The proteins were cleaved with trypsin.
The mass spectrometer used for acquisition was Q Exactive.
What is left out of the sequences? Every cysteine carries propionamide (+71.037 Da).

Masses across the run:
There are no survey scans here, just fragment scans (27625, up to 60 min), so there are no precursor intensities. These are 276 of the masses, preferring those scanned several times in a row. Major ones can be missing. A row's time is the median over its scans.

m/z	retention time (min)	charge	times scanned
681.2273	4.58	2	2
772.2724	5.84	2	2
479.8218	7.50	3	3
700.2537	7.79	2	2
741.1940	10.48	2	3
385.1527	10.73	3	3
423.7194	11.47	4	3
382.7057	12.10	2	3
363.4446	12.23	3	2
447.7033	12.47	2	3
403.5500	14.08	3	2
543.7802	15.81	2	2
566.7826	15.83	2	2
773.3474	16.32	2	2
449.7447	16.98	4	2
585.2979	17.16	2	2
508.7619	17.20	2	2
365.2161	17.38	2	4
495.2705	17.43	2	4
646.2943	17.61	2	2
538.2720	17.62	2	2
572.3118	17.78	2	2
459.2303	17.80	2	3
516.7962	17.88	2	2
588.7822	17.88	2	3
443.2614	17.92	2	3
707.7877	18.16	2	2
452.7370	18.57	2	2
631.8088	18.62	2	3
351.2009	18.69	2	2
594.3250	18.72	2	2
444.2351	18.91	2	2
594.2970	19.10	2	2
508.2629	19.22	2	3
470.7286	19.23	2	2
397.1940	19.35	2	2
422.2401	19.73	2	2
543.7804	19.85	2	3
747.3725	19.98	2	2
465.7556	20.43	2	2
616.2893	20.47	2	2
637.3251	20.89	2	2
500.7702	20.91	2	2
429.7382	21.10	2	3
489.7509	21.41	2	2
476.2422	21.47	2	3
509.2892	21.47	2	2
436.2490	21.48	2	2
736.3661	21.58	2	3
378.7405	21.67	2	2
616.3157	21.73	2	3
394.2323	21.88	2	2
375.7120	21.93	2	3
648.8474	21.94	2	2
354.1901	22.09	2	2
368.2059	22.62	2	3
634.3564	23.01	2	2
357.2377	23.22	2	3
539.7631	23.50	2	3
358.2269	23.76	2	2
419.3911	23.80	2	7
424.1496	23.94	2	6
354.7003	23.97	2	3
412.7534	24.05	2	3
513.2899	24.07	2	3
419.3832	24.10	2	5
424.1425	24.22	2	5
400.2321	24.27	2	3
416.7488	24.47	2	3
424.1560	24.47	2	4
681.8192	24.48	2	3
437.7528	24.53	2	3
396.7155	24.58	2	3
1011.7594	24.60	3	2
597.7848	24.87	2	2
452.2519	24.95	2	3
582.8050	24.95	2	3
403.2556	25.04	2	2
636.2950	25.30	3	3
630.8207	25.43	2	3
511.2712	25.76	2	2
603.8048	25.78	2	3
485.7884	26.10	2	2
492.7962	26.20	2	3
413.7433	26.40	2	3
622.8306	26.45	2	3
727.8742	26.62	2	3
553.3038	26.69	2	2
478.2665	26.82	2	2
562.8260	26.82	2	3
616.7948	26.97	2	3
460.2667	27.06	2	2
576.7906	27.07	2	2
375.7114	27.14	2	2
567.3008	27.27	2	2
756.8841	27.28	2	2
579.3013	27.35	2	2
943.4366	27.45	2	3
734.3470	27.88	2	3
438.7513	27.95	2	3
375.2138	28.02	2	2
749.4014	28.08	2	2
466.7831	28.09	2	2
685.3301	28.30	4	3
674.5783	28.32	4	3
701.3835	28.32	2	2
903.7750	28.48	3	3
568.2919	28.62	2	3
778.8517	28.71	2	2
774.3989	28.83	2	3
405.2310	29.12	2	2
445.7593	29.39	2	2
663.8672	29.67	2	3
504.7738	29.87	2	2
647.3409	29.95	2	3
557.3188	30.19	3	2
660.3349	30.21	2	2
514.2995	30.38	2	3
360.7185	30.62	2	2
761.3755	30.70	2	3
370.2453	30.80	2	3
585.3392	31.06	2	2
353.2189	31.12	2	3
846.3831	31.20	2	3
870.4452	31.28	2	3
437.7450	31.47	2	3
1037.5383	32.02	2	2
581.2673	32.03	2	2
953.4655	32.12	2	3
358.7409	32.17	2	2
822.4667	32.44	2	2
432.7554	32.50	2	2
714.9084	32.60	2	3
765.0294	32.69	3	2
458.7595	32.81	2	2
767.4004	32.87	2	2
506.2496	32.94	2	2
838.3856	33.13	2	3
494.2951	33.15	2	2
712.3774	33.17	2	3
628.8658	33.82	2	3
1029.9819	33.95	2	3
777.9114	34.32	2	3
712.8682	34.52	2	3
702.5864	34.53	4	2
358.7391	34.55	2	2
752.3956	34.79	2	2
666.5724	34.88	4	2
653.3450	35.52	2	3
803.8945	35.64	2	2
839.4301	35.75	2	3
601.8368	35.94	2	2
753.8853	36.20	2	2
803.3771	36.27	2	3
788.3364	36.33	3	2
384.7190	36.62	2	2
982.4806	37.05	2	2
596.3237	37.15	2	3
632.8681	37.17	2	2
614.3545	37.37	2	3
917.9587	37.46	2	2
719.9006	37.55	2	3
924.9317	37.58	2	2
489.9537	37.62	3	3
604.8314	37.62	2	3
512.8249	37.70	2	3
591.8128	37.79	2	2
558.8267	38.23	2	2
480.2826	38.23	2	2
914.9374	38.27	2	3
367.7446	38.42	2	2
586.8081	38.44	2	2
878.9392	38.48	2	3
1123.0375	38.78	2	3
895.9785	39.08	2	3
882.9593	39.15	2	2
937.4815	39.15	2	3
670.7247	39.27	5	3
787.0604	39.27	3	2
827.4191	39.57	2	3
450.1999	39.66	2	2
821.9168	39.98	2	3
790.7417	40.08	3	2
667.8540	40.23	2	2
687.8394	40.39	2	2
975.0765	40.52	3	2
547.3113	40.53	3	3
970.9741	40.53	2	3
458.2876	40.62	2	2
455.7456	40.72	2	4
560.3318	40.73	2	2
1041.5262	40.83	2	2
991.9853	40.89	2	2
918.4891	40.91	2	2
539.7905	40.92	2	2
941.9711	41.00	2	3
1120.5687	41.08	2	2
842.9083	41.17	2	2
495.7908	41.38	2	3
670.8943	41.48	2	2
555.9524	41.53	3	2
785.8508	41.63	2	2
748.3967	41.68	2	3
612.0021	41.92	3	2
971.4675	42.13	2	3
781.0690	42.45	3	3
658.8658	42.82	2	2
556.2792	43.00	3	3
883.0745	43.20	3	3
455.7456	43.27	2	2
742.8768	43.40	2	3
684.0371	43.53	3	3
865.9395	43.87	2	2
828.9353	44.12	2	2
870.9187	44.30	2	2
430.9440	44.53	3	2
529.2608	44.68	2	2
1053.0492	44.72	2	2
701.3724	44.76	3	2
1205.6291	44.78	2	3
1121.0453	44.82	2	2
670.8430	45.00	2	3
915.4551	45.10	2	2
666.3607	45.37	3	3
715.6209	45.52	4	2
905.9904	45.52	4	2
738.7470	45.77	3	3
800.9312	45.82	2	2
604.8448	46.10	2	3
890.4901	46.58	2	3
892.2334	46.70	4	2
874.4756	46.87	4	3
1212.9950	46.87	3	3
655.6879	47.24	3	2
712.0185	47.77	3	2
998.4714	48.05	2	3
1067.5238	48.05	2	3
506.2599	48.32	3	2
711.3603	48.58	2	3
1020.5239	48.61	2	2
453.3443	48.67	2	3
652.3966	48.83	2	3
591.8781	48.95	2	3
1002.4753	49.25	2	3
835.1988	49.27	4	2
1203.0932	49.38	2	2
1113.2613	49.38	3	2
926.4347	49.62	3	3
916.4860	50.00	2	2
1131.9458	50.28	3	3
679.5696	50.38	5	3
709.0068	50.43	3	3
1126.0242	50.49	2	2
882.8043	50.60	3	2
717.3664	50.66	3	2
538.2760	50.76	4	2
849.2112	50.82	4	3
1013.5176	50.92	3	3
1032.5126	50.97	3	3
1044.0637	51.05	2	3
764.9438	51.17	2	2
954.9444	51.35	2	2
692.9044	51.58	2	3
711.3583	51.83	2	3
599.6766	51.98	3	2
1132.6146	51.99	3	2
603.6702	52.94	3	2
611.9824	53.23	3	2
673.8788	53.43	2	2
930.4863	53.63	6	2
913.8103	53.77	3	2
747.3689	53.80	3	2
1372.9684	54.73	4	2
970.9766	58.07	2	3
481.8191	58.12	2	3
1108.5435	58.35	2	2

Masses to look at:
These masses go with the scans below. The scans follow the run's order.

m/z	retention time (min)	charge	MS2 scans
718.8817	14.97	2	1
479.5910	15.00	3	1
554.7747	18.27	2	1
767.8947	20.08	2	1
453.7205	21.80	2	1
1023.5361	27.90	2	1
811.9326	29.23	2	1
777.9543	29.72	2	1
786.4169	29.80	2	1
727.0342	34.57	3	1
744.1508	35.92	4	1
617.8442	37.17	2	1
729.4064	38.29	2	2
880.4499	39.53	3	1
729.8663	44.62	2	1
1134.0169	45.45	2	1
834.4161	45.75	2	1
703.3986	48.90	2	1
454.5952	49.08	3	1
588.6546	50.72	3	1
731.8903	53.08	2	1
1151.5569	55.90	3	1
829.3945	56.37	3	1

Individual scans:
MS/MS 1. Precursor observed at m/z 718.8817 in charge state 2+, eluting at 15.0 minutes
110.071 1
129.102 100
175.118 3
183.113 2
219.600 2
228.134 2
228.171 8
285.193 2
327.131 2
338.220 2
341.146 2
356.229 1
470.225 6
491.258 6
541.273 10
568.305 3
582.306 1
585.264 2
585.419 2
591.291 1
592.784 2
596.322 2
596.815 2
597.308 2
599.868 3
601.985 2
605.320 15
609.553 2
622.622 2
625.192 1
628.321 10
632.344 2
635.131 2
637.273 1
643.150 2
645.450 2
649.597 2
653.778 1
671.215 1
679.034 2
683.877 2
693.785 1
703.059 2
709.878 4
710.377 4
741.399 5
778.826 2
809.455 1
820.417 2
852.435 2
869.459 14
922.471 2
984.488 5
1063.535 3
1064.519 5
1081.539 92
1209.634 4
Sequence: AGVKPDQLHSQTR
Assignment confidence: 99%
Alternative assignments: -
Fragment ions: 110.071 is imm H; 175.118 is y1; 228.134 is b3; 228.171 is VK internal; 285.193 is GVK internal; 338.220 is b4-H2O; 341.146 is PDQ internal; 356.229 is b4; 491.258 is y4; 541.273 is y9(2+); 568.305 is b6; 591.291 is PDQLH internal; 596.322 is y10-H2O(2+); 605.320 is y10(2+); 628.321 is y5; 709.878 is parent-H2O(2+); 710.377 is parent-NH3(2+); 741.399 is y6; 809.455 is b8; 852.435 is y7-NH3; 869.459 is y7; 984.488 is y8; 1063.535 is y9-H2O; 1064.519 is y9-NH3; 1081.539 is y9; 1209.634 is y10

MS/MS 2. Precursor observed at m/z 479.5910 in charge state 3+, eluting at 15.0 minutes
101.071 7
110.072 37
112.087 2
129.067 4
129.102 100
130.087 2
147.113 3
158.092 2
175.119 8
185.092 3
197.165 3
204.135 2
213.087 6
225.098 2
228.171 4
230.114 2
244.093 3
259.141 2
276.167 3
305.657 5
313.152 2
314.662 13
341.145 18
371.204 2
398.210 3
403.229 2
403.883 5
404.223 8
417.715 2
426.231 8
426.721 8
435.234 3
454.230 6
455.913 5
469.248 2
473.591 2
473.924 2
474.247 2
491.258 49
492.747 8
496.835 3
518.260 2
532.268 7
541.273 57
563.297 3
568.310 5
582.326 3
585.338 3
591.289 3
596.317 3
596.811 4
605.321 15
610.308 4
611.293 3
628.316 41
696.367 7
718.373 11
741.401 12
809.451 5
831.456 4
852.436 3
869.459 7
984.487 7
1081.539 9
The same neutral mass as scan 1, at another charge and at about the same time. Recurring here: scan 1's y4, y5, y6, y7, y8, y9, y9(2+) and y10(2+).
Sequence: AGVKPDQLHSQTR
Assignment confidence: 99%
Alternative assignments: -
Fragment ions: 101.071 is a2; 110.072 is imm H; 112.087 is imm R-NH3; 129.067 is b2; 158.092 is y1-NH3; 175.119 is y1; 185.092 is PD-CO internal; 213.087 is PD internal; 225.098 is HS internal; 228.171 is VK internal; 230.114 is QT internal; 244.093 is DQ internal; 259.141 is y2-NH3; 276.167 is y2; 305.657 is y5-H2O(2+); 314.662 is y5(2+); 341.145 is PDQ internal; 371.204 is y6(2+); 403.883 is y10(3+); 404.223 is y3; 426.231 is y7-H2O(2+); 426.721 is y7-NH3(2+); 435.234 is y7(2+); 454.230 is PDQL internal; 455.913 is y12(3+); 473.591 is parent-H2O(3+); 473.924 is parent-H2O(3+) M+1; 491.258 is y4; 492.747 is y8(2+); 532.268 is y9-H2O(2+); 541.273 is y9(2+); 568.310 is b6; 591.289 is PDQLH internal; 596.317 is y10-H2O(2+); 596.811 is y10-NH3(2+); 605.321 is y10(2+); 610.308 is y5-H2O; 611.293 is y5-NH3; 628.316 is y5; 696.367 is b7; 741.401 is y6; 809.451 is b8; 852.436 is y7-NH3; 869.459 is y7; 984.487 is y8; 1081.539 is y9

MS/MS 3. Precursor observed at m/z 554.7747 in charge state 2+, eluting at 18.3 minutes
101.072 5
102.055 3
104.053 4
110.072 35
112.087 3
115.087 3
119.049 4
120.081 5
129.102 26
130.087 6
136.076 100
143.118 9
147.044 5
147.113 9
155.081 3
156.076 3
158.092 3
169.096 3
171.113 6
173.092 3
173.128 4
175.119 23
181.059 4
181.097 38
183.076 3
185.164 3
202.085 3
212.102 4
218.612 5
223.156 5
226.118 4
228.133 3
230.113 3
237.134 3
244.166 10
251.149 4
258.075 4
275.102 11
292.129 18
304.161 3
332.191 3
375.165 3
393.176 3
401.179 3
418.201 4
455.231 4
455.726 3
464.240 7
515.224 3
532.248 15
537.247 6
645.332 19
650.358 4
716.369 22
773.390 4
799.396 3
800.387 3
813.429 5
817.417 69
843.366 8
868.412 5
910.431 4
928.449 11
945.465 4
Sequence: YQTALNNER
Assignment confidence: 99%
Alternative assignments: -
Fragment ions: 101.072 is imm Q; 102.055 is imm E; 112.087 is imm R-NH3; 136.076 is imm Y; 155.081 is TA-H2O internal; 158.092 is y1-NH3; 173.092 is TA internal; 175.119 is y1; 212.102 is QT-H2O internal; 228.133 is LN internal; 230.113 is QT internal; 275.102 is b2-NH3; 292.129 is b2; 304.161 is y2; 375.165 is b3-H2O; 393.176 is b3; 401.179 is y3-NH3; 418.201 is y3; 464.240 is y8-H2O(2+); 515.224 is y4-NH3; 532.248 is y4; 645.332 is y5; 716.369 is y6; 800.387 is y7-NH3; 817.417 is y7; 928.449 is y8-NH3

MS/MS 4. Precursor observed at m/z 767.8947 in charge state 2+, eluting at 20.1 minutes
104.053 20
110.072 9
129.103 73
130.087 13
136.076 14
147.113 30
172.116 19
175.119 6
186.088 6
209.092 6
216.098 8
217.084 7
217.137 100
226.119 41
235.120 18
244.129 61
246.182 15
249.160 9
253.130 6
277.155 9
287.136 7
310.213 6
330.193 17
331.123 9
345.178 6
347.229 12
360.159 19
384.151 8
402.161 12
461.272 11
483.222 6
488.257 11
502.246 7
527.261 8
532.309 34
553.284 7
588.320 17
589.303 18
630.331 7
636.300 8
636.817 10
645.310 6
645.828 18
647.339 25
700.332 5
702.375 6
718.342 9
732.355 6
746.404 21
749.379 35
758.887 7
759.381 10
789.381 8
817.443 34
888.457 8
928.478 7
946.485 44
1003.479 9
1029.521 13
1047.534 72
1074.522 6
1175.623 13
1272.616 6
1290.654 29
Sequence: MIDKTEAVDANTVK
Assignment confidence: 99%
Alternative assignments: -
Fragment ions: 104.053 is imm M; 129.103 is y1-H2O; 130.087 is y1-NH3; 147.113 is y1; 186.088 is AN internal; 216.098 is NT internal; 217.137 is a2; 244.129 is DK internal; 246.182 is y2; 287.136 is ANT internal; 345.178 is DKT internal; 347.229 is y3; 360.159 is b3; 402.161 is DANT internal; 461.272 is y4; 488.257 is b4; 502.246 is b9(2+); 532.309 is y5; 588.320 is y11(2+); 589.303 is b5; 636.300 is b12-H2O(2+); 636.817 is y12-H2O(2+); 645.310 is b12(2+); 645.828 is y12(2+); 647.339 is y6; 700.332 is b6-H2O; 702.375 is y13(2+); 718.342 is b6; 746.404 is y7; 758.887 is parent-H2O(2+); 759.381 is parent-NH3(2+); 789.381 is b7; 817.443 is y8; 888.457 is b8; 928.478 is y9-H2O; 946.485 is y9; 1003.479 is b9; 1029.521 is y10-H2O; 1047.534 is y10; 1074.522 is b10; 1175.623 is y11; 1290.654 is y12

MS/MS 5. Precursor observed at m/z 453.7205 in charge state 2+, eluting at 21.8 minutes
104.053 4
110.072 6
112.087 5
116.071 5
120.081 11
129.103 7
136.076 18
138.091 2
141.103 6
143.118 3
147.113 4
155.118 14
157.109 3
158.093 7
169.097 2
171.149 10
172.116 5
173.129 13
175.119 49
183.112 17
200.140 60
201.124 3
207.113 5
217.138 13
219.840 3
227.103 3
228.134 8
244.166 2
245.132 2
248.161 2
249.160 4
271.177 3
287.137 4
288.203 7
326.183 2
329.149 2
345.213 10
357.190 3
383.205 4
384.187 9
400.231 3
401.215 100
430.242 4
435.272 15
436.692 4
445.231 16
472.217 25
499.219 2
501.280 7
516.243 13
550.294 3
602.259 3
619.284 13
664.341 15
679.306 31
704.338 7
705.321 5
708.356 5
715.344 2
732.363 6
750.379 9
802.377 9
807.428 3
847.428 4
Sequence: NLYDPER
Assignment confidence: 98%
Alternative assignments: -
Fragment ions: 112.087 is imm R-NH3; 136.076 is imm Y; 157.109 is y1-H2O; 158.093 is y1-NH3; 175.119 is y1; 200.140 is a2; 227.103 is PE internal; 228.134 is b2; 287.137 is y2-NH3; 383.205 is y3-H2O; 384.187 is y3-NH3; 401.215 is y3; 499.219 is y4-NH3; 516.243 is y4; 679.306 is y5
Further peaks fit a co-eluting peptide: RAEDFLR (2+), giving 288.203 is y2; 357.190 is b3; 435.272 is y3; 472.217 is b4; 619.284 is b5; 750.379 is y6

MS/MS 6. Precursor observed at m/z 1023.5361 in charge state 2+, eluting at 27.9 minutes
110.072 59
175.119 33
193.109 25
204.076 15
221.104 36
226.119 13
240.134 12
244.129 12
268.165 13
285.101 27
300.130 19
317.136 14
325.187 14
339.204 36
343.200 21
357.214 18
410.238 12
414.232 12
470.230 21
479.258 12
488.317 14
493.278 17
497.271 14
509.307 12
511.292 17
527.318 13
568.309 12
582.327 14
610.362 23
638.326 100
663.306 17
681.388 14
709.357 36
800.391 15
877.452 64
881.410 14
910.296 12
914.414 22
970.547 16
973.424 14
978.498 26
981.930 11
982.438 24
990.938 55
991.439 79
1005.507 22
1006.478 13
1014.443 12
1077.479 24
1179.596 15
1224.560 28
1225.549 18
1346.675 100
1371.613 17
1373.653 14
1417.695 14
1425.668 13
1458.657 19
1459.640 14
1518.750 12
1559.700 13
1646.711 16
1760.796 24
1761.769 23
Sequence: none found

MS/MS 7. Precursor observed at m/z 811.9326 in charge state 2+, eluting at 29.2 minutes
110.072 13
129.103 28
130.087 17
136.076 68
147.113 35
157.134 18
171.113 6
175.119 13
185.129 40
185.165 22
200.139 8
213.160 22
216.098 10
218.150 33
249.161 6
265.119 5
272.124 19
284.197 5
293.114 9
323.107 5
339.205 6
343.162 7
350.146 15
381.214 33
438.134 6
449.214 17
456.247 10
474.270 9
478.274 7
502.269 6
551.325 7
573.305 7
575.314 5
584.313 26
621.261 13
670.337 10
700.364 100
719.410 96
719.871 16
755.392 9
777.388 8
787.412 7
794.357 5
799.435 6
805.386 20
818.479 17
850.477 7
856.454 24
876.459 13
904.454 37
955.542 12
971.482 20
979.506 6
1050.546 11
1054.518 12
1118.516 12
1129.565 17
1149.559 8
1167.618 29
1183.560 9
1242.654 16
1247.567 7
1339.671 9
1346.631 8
Sequence: LAVGDPDHVPAGIYAK
Assignment confidence: 99%
Alternative assignments: -
Fragment ions: 110.072 is imm H; 129.103 is y1-H2O; 130.087 is y1-NH3; 136.076 is imm Y; 147.113 is y1; 157.134 is a2; 171.113 is AV internal; 185.129 is b2; 200.139 is y2-H2O; 218.150 is y2; 272.124 is VGD internal; 284.197 is b3; 339.205 is PAGI internal; 343.162 is AVGD internal; 350.146 is PDH internal; 381.214 is y3; 449.214 is PDHV internal; 456.247 is b5; 478.274 is y9(2+); 502.269 is PAGIY internal; 551.325 is y5; 573.305 is PAGIYA internal; 584.313 is y11(2+); 670.337 is y13(2+); 719.410 is y7; 719.871 is y14(2+); 755.392 is y15(2+); 777.388 is a8; 805.386 is b8; 818.479 is y8; 876.459 is a9; 904.454 is b9; 955.542 is y9; 1129.565 is b12; 1167.618 is y11; 1242.654 is b13; 1339.671 is y13
Further peaks fit a co-eluting peptide: VLYEM[Oxidation]DGVPEEVAR (2+), giving 175.119 is y1; 213.160 is b2; 474.270 is y4; 700.364 is y6; 799.435 is y7; 856.454 is y8; 971.482 is y9; 1118.516 is y10; 1247.567 is y11

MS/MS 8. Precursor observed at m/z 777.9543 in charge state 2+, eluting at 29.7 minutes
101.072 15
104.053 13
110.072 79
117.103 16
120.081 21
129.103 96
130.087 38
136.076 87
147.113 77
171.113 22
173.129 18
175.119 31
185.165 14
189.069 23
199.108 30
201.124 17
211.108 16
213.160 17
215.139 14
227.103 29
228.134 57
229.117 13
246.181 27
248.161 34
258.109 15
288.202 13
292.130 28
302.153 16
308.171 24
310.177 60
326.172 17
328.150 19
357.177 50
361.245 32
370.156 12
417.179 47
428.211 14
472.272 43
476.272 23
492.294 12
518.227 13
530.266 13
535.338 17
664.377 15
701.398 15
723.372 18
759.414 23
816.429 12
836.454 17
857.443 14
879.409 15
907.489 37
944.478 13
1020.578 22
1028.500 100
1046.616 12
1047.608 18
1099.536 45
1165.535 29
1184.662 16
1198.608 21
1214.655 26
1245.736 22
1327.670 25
Sequence: KVIGHLALGNLEYK
Assignment confidence: 99%
Alternative assignments: -
Fragment ions: 110.072 is imm H; 129.103 is y1-H2O; 130.087 is y1-NH3; 136.076 is imm Y; 147.113 is y1; 308.171 is IGH internal; 310.177 is y2; 357.177 is NLE internal; 535.338 is b5; 664.377 is y12(2+); 723.372 is y6; 836.454 is y7; 907.489 is y8; 1020.578 is y9; 1214.655 is y11; 1245.736 is b12

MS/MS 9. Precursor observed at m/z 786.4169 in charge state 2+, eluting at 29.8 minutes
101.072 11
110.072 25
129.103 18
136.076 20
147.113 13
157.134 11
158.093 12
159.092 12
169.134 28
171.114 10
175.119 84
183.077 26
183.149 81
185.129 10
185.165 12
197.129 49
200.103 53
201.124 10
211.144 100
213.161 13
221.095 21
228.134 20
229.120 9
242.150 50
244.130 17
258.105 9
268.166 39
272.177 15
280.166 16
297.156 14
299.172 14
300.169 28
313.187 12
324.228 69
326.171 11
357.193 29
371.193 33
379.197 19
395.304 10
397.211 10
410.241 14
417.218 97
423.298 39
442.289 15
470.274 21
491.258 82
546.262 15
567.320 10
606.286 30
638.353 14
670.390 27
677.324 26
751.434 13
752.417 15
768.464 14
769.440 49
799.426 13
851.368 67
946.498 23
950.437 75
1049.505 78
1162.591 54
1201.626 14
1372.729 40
Sequence: AQPIIVVCAN[Deamidated]GTASR
Assignment confidence: 99%
Alternative assignments: -
Fragment ions: 101.072 is imm Q; 158.093 is y1-NH3; 175.119 is y1; 183.077 is b2-NH3; 200.103 is b2; 297.156 is b3; 324.228 is PII internal; 410.241 is b4; 423.298 is PIIV internal; 491.258 is y5; 606.286 is y6; 677.324 is y7; 851.368 is y8; 950.437 is y9; 1049.505 is y10; 1162.591 is y11; 1372.729 is y13

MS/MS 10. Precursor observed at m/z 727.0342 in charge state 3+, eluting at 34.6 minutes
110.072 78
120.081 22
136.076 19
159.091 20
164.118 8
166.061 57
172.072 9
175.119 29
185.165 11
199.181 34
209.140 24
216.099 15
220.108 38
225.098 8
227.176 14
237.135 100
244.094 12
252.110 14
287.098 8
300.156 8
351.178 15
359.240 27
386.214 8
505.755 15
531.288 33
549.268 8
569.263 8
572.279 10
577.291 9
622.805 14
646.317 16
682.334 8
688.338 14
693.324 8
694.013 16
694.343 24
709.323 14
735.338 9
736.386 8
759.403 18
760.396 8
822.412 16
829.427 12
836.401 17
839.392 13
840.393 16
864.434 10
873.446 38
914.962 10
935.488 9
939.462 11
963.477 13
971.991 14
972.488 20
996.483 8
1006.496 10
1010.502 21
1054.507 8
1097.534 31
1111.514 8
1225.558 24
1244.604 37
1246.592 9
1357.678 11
Sequence: VHNTAGELIFSHNLDGDIAR
Assignment confidence: 99%
Alternative assignments: -
Fragment ions: 110.072 is imm H; 120.081 is imm F; 175.119 is y1; 199.181 is LI-CO internal; 209.140 is a2; 216.099 is NT internal; 225.098 is SH internal; 227.176 is LI internal; 237.135 is b2; 252.110 is HN internal; 300.156 is GEL internal; 351.178 is b3; 359.240 is y3; 505.755 is y9(2+); 531.288 is y5; 549.268 is y10(2+); 622.805 is y11(2+); 646.317 is y6; 694.013 is y19(3+); 694.343 is y19(3+) M+1; 709.323 is b7; 759.403 is y7; 822.412 is b8; 864.434 is y16(2+); 873.446 is y8; 914.962 is y17(2+); 935.488 is b9; 963.477 is y18-NH3(2+); 971.991 is y18(2+); 972.488 is y18(2+) M+1; 1010.502 is y9; 1097.534 is y10; 1244.604 is y11; 1357.678 is y12

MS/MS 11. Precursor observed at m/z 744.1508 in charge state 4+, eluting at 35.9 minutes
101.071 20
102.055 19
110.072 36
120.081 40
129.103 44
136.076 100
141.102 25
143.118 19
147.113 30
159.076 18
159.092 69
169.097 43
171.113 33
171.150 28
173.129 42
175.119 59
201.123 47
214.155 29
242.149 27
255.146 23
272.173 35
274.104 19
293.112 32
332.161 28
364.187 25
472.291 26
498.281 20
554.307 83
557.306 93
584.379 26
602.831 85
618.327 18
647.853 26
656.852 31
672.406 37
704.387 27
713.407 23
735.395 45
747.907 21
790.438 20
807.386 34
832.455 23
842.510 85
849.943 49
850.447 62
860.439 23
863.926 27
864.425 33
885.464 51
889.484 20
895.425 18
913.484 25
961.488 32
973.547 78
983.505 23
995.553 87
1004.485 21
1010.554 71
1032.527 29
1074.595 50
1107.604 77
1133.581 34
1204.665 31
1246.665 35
Sequence: KRPEQPALASFSLSADAPPPAEEPVAVAK
Assignment confidence: 90%
Alternative assignments: -
Fragment ions: 101.071 is imm Q; 102.055 is imm E; 120.081 is imm F; 129.103 is y1-H2O; 147.113 is y1; 201.123 is y2-NH3; 242.149 is AVA internal; 274.104 is SAD internal; 554.307 is y11(2+); 584.379 is y6; 602.831 is y12(2+); 647.853 is b12-H2O(2+); 656.852 is b12(2+); 704.387 is b13-H2O(2+); 747.907 is b14-H2O(2+); 849.943 is b16(2+); 850.447 is b16(2+) M+1; 885.464 is b17(2+); 973.547 is b9-H2O; 983.505 is y20-NH3(2+); 1010.554 is y10; 1107.604 is y11; 1204.665 is y12

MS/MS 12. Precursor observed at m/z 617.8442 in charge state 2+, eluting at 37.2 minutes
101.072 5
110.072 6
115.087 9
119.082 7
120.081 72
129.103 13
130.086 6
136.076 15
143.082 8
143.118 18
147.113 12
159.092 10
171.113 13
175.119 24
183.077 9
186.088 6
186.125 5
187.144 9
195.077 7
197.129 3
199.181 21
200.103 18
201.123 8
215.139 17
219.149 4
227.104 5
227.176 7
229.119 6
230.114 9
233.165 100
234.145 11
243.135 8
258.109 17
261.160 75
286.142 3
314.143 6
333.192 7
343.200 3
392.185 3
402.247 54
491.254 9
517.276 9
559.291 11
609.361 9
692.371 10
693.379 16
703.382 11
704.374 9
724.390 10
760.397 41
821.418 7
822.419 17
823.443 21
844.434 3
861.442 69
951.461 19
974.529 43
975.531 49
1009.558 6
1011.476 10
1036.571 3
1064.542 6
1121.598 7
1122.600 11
Sequence: IFITGSVDGLGR
Assignment confidence: 99%
Alternative assignments: -
Fragment ions: 120.081 is imm F; 143.118 is GL-CO internal; 171.113 is GL internal; 175.119 is y1; 187.144 is IT-CO internal; 197.129 is IT-H2O internal; 215.139 is IT internal; 233.165 is a2; 261.160 is b2; 286.142 is DGL internal; 402.247 is y4; 517.276 is y5; 703.382 is y7; 760.397 is y8; 861.442 is y9; 974.529 is y10; 975.531 is y10 M+1; 1121.598 is y11

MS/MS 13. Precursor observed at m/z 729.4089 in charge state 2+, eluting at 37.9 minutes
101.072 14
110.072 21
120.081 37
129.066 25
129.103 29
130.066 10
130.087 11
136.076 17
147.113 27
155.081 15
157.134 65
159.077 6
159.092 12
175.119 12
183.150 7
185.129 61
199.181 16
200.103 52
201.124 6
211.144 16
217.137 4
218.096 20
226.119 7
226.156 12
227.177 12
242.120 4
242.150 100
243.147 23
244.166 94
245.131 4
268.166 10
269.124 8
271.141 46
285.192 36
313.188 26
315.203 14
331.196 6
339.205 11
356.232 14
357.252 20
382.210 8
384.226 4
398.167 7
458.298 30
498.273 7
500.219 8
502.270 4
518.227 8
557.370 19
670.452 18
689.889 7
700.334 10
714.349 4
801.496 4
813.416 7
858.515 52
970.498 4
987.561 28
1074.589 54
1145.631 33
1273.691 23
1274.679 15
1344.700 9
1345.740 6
Sequence: IAGAASEGMLVTLPK
Assignment confidence: 99%
Alternative assignments: -
Fragment ions: 101.072 is AG-CO internal; 129.066 is AG internal; 129.103 is y1-H2O; 130.087 is y1-NH3; 147.113 is y1; 157.134 is a2; 159.077 is AS internal; 183.150 is LP-CO internal; 185.129 is b2; 200.103 is AGA internal; 201.124 is VT internal; 211.144 is LP internal; 217.137 is ML-CO internal; 226.156 is y2-H2O; 242.150 is b3; 244.166 is y2; 245.131 is ML internal; 271.141 is AGAA internal; 285.192 is a4; 313.188 is b4; 356.232 is a5; 357.252 is y3; 384.226 is b5; 458.298 is y4; 557.370 is y5; 670.452 is y6; 801.496 is y7; 858.515 is y8; 987.561 is y9; 1074.589 is y10; 1145.631 is y11; 1273.691 is y13

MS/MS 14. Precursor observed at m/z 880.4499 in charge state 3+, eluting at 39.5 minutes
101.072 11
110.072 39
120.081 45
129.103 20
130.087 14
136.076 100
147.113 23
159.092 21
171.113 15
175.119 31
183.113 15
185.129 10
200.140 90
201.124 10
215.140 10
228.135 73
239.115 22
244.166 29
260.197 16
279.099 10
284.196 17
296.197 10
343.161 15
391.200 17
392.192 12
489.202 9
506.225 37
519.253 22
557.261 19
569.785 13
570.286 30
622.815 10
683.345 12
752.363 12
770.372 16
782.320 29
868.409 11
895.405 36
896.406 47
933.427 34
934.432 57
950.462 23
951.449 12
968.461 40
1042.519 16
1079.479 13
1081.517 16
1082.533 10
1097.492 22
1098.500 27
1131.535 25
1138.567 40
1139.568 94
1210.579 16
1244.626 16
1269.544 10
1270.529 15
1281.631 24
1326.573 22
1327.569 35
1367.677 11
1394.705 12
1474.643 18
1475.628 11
Sequence: HTITETSPTYIIAEIGNNHNGDIK picked at isotope +1
Assignment confidence: 90%
Alternative assignments: -
Fragment ions: 110.072 is imm H; 129.103 is y1-H2O; 130.087 is y1-NH3; 136.076 is imm Y; 147.113 is y1; 239.115 is b2; 260.197 is y2; 557.261 is b10-H2O(2+); 622.815 is b11(2+); 683.345 is b6; 752.363 is b7-H2O; 770.372 is b7; 950.462 is b9-H2O; 968.461 is b9; 1131.535 is b10; 1210.579 is y11; 1244.626 is b11; 1281.631 is y12; 1394.705 is y13

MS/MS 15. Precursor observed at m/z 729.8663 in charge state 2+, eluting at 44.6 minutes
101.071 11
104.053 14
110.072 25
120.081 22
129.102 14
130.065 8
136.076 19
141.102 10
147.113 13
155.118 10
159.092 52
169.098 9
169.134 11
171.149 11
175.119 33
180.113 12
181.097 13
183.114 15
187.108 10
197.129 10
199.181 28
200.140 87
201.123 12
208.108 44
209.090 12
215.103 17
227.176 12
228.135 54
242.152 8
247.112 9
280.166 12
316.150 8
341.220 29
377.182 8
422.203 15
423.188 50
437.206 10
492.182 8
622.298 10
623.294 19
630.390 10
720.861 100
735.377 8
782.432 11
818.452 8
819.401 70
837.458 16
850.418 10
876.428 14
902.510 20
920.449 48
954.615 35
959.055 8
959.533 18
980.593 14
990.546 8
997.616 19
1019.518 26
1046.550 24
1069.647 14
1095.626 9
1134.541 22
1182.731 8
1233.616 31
Sequence: QPVDVTPVWMMR
Assignment confidence: 99%
Alternative assignments: -
Fragment ions: 101.071 is a1; 104.053 is imm M; 159.092 is imm W; 169.134 is PV-CO internal; 175.119 is y1; 183.114 is VT-H2O internal; 187.108 is VD-CO internal; 197.129 is PV internal; 201.123 is VT internal; 208.108 is b2-H2O; 209.090 is b2-NH3; 215.103 is VD internal; 316.150 is DVT internal; 422.203 is b4-H2O; 423.188 is b4-NH3; 720.861 is parent-H2O(2+); 819.401 is y6; 920.449 is y7; 1019.518 is y8; 1134.541 is y9; 1233.616 is y10

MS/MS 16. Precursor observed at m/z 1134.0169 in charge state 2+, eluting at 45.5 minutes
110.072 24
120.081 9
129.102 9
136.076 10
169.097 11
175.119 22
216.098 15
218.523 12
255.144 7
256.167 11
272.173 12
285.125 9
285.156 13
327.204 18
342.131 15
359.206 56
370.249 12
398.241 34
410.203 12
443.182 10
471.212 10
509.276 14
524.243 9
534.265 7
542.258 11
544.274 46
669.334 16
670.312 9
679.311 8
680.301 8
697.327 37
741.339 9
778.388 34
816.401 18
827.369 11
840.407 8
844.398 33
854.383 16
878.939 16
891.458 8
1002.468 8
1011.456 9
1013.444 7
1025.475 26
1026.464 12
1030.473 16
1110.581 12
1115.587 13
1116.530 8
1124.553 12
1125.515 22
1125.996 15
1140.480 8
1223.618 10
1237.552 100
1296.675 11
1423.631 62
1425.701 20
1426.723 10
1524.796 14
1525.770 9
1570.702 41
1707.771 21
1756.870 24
Sequence: NTGTSVHFWPDEQFFDSPR
Assignment confidence: 99%
Alternative assignments: -
Fragment ions: 110.072 is imm H; 120.081 is imm F; 175.119 is y1; 216.098 is b2; 255.144 is y2-NH3; 272.173 is y2; 342.131 is PDE internal; 359.206 is y3; 471.212 is HFW internal; 542.258 is b6-H2O; 669.334 is a7; 679.311 is b7-H2O; 680.301 is b7-NH3; 697.327 is b7; 816.401 is a8; 827.369 is b8-NH3; 844.398 is b8; 854.383 is y13(2+); 1013.444 is b9-NH3; 1025.475 is y8; 1026.464 is y17(2+); 1030.473 is b9; 1237.552 is y10; 1423.631 is y11; 1570.702 is y12; 1707.771 is y13

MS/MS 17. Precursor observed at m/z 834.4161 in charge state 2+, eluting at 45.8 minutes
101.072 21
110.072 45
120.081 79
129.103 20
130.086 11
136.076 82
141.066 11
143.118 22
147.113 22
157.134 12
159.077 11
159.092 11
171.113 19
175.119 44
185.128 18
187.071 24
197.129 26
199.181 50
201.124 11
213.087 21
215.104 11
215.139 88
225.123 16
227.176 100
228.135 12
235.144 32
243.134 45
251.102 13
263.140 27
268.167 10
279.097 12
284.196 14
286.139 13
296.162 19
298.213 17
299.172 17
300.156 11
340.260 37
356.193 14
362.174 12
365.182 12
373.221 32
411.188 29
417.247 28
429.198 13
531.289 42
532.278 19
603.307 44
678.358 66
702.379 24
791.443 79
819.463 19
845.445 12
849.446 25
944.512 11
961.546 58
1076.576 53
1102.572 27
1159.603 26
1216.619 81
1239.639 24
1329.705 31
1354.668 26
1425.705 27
Sequence: ELADYDGIIFGTPTR
Assignment confidence: 99%
Alternative assignments: -
Fragment ions: 120.081 is imm F; 136.076 is imm Y; 141.066 is GT-H2O internal; 143.118 is GI-CO internal; 157.134 is LA-CO internal; 159.077 is GT internal; 171.113 is GI internal; 175.119 is y1; 185.128 is LA internal; 187.071 is AD internal; 199.181 is II-CO internal; 215.139 is a2; 225.123 is b2-H2O; 227.176 is II internal; 243.134 is b2; 251.102 is DY-CO internal; 279.097 is DY internal; 284.196 is GII internal; 286.139 is DGI internal; 296.162 is b3-H2O; 300.156 is LAD internal; 356.193 is y3-NH3; 373.221 is y3; 411.188 is b4-H2O; 429.198 is b4; 531.289 is y5; 678.358 is y6; 791.443 is y7; 961.546 is y9; 1076.576 is y10; 1239.639 is y11; 1354.668 is y12; 1425.705 is y13

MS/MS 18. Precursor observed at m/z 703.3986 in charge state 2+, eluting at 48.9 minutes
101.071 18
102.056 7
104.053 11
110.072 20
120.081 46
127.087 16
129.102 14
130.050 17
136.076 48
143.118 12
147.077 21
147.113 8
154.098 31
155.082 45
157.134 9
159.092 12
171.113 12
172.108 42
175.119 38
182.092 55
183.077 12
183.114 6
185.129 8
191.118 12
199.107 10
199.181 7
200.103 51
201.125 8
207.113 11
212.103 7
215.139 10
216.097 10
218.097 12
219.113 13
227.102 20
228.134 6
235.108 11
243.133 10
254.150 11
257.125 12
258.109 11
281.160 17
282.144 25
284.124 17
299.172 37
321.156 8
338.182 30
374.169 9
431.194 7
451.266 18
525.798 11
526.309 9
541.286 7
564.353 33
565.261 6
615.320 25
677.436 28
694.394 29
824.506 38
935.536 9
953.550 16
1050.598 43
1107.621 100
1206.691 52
Sequence: QAVGPEFILIYR
Assignment confidence: 99%
Alternative assignments: -
Fragment ions: 101.071 is a1; 102.056 is imm E; 120.081 is imm F; 127.087 is GP-CO internal; 136.076 is imm Y; 143.118 is AV-CO internal; 155.082 is GP internal; 171.113 is AV internal; 172.108 is a2; 175.119 is y1; 182.092 is b2-H2O; 183.077 is b2-NH3; 199.107 is PE-CO internal; 200.103 is b2; 227.102 is PE internal; 228.134 is AVG internal; 254.150 is VGP internal; 281.160 is b3-H2O; 282.144 is b3-NH3; 284.124 is GPE internal; 299.172 is b3; 321.156 is y2-NH3; 338.182 is y2; 374.169 is PEF internal; 431.194 is GPEF internal; 451.266 is y3; 525.798 is y8(2+); 564.353 is y4; 565.261 is b6-NH3; 677.436 is y5; 694.394 is parent-H2O(2+); 824.506 is y6; 935.536 is y7-H2O; 953.550 is y7; 1050.598 is y8; 1107.621 is y9; 1206.691 is y10

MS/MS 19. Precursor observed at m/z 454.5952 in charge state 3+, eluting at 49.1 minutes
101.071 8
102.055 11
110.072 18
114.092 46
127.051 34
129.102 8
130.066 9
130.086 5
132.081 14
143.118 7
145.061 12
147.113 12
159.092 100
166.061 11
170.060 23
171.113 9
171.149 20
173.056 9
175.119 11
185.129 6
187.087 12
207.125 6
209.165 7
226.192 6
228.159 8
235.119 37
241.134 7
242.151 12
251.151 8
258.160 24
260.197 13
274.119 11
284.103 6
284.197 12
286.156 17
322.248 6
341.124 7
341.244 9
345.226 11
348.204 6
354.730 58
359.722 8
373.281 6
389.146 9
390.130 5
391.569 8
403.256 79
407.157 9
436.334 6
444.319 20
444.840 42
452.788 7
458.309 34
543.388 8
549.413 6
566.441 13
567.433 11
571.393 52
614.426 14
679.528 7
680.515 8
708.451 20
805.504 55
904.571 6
Sequence: GDWVVPHLLGLR
Assignment confidence: 98%
Alternative assignments: -
Fragment ions: 110.072 is imm H; 143.118 is LG-CO internal; 145.061 is a2; 159.092 is imm W; 171.113 is LG internal; 173.056 is b2; 175.119 is y1; 207.125 is PH-CO internal; 235.119 is PH internal; 251.151 is HL internal; 258.160 is WV-CO internal; 284.197 is LLG internal; 286.156 is WV internal; 341.124 is b3-H2O; 345.226 is y3; 348.204 is PHL internal; 354.730 is y6(2+); 403.256 is y7(2+); 452.788 is y8(2+); 458.309 is y4; 571.393 is y5; 708.451 is y6; 805.504 is y7; 904.571 is y8

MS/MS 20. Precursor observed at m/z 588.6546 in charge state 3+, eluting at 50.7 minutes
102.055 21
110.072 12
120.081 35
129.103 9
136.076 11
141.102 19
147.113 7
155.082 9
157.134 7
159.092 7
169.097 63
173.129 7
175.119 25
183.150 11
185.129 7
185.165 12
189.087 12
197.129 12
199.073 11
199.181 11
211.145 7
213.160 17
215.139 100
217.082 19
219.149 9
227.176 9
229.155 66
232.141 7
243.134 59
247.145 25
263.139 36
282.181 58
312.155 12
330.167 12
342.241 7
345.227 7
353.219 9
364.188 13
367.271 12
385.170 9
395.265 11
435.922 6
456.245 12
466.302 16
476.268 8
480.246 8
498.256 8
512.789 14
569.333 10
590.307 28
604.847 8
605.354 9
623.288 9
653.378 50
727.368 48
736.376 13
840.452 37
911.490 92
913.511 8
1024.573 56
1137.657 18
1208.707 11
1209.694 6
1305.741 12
Sequence: LESEPALIALHNMLGR
Assignment confidence: 99%
Alternative assignments: -
Fragment ions: 102.055 is imm E; 110.072 is imm H; 141.102 is PA-CO internal; 157.134 is AL-CO internal; 169.097 is PA internal; 175.119 is y1; 185.129 is AL internal; 189.087 is ES-CO internal; 199.073 is ES-H2O internal; 199.181 is LI-CO internal; 215.139 is a2; 217.082 is ES internal; 227.176 is LI internal; 232.141 is y2; 243.134 is b2; 282.181 is PAL internal; 312.155 is b3-H2O; 330.167 is b3; 345.227 is y3; 364.188 is y6(2+); 385.170 is SEPA internal; 395.265 is PALI internal; 456.245 is y8(2+); 466.302 is PALIA internal; 476.268 is y4; 512.789 is y9(2+); 569.333 is y10(2+); 590.307 is y5; 604.847 is y11(2+); 605.354 is y11(2+) M+1; 653.378 is y12(2+); 727.368 is y6; 840.452 is y7; 911.490 is y8; 1024.573 is y9; 1137.657 is y10; 1305.741 is y12

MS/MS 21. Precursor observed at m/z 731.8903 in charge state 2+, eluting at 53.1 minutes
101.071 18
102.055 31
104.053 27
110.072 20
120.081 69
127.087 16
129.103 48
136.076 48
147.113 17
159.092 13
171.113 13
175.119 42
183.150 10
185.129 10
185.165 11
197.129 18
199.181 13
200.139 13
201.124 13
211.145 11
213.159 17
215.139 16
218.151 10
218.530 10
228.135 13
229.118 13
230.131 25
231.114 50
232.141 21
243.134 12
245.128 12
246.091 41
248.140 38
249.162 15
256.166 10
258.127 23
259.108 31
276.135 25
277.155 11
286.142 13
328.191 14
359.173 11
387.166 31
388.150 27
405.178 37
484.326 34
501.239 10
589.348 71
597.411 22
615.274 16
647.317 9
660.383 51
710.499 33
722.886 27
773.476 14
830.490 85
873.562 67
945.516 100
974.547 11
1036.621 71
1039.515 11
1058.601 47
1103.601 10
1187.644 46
Sequence: QFEIDGLAPFIGR
Assignment confidence: 99%
Alternative assignments: -
Fragment ions: 101.071 is a1; 102.055 is imm E; 120.081 is imm F; 171.113 is GL internal; 175.119 is y1; 185.129 is LA internal; 201.124 is ID-CO internal; 215.139 is EI-CO internal; 229.118 is ID internal; 232.141 is y2; 243.134 is EI internal; 245.128 is PF internal; 248.140 is a2; 258.127 is b2-H2O; 259.108 is b2-NH3; 276.135 is b2; 286.142 is IDG internal; 387.166 is b3-H2O; 388.150 is b3-NH3; 405.178 is b3; 501.239 is b4-NH3; 589.348 is y5; 615.274 is b5-H2O; 660.383 is y6; 722.886 is parent-H2O(2+); 830.490 is y8; 945.516 is y9; 1058.601 is y10; 1187.644 is y11

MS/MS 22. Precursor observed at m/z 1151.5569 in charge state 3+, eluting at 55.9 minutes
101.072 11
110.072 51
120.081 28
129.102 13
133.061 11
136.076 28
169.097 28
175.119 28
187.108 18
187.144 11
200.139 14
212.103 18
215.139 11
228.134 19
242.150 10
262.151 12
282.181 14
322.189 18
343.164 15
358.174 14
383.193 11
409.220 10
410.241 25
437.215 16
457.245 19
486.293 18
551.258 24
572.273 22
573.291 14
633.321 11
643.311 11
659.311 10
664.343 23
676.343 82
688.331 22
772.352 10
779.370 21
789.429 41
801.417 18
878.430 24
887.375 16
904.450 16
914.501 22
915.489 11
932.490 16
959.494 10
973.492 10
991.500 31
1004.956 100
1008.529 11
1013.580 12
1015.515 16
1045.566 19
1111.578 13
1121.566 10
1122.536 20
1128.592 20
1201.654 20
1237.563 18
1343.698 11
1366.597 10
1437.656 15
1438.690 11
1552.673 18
Sequence: DVPAIQYDLIVTNPPYVDAEDMSDLPQEFR picked at isotope +2
Assignment confidence: 95%
Alternative assignments: DVPAIQYDLIVTN[Deamidated]PPYVDAEDMSDLPQEFR picked at isotope +1 (confidence 5%)
The extra dalton could be deamidation or an isotope peak.
Fragment ions for the first candidate: 101.072 is imm Q; 120.081 is imm F; 136.076 is imm Y; 169.097 is PA internal; 175.119 is y1; 187.108 is a2; 212.103 is NP internal; 242.150 is IQ internal; 282.181 is PAI internal; 322.189 is y2; 383.193 is b4; 410.241 is PAIQ internal; 457.245 is PPYV internal; 572.273 is PPYVD internal; 643.311 is PPYVDA internal; 659.311 is y5-NH3; 676.343 is y5; 688.331 is PAIQYD internal; 789.429 is y6; 904.450 is y7; 973.492 is y8-H2O; 991.500 is y8; 1004.956 is y17(2+); 1015.515 is b9; 1111.578 is b10-NH3; 1122.536 is y9; 1128.592 is b10; 1237.563 is y10; 1366.597 is y11; 1437.656 is y12; 1552.673 is y13

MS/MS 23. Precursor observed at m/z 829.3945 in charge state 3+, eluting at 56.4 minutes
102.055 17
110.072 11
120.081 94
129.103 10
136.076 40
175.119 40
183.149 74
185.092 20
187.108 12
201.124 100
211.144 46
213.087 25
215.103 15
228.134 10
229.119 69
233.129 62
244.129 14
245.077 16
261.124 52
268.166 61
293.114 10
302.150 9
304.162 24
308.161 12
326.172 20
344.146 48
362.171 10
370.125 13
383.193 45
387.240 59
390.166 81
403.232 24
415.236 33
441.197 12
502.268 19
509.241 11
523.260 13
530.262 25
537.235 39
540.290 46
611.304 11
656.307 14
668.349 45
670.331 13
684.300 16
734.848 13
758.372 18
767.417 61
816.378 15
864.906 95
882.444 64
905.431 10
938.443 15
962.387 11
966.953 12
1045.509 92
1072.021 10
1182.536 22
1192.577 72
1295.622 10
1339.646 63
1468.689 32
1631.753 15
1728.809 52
Sequence: VEDPLGFPYEFFYDVQHVER
Assignment confidence: 99%
Alternative assignments: -
Fragment ions: 102.055 is imm E; 110.072 is imm H; 120.081 is imm F; 136.076 is imm Y; 175.119 is y1; 183.149 is PL-CO internal; 185.092 is DP-CO internal; 187.108 is DV-CO internal; 201.124 is a2; 211.144 is PL internal; 213.087 is DP internal; 215.103 is DV internal; 228.134 is VQ internal; 229.119 is b2; 233.129 is PY-CO internal; 245.077 is ED internal; 261.124 is PY internal; 268.166 is PLG internal; 293.114 is YE internal; 302.150 is GFP internal; 304.162 is y2; 326.172 is DPL internal; 344.146 is b3; 383.193 is DPLG internal; 390.166 is PYE internal; 403.232 is y3; 415.236 is PLGF internal; 441.197 is b4; 523.260 is y8(2+); 537.235 is FPYE internal; 540.290 is y4; 611.304 is b6; 668.349 is y5; 670.331 is y10(2+); 684.300 is PYEFF internal; 734.848 is y11(2+); 758.372 is b7; 767.417 is y6; 816.378 is y12(2+); 864.906 is y13(2+); 882.444 is y7; 938.443 is y14(2+); 966.953 is y15(2+); 1045.509 is y8; 1072.021 is y17(2+); 1192.577 is y9; 1339.646 is y10; 1468.689 is y11; 1631.753 is y12; 1728.809 is y13

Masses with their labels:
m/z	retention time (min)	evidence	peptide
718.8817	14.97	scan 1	AGVKPDQLHSQTR
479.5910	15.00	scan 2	AGVKPDQLHSQTR
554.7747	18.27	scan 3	YQTALNNER
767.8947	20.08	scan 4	MIDKTEAVDANTVK
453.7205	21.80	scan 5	NLYDPER
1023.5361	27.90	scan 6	unassigned
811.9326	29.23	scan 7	LAVGDPDHVPAGIYAK
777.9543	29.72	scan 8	KVIGHLALGNLEYK
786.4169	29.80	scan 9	AQPIIVVCAN[Deamidated]GTASR
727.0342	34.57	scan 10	VHNTAGELIFSHNLDGDIAR
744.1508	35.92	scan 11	KRPEQPALASFSLSADAPPPAEEPVAVAK
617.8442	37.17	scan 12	IFITGSVDGLGR
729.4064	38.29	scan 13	IAGAASEGMLVTLPK
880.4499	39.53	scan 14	HTITETSPTYIIAEIGNNHNGDIK picked at isotope +1
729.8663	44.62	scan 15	QPVDVTPVWMMR
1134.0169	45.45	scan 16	NTGTSVHFWPDEQFFDSPR
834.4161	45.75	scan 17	ELADYDGIIFGTPTR
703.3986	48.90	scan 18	QAVGPEFILIYR
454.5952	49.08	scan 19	GDWVVPHLLGLR
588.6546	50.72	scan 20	LESEPALIALHNMLGR
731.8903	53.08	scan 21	QFEIDGLAPFIGR
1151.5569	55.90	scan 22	DVPAIQYDLIVTNPPYVDAEDMSDLPQEFR picked at isotope +2
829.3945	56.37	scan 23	VEDPLGFPYEFFYDVQHVER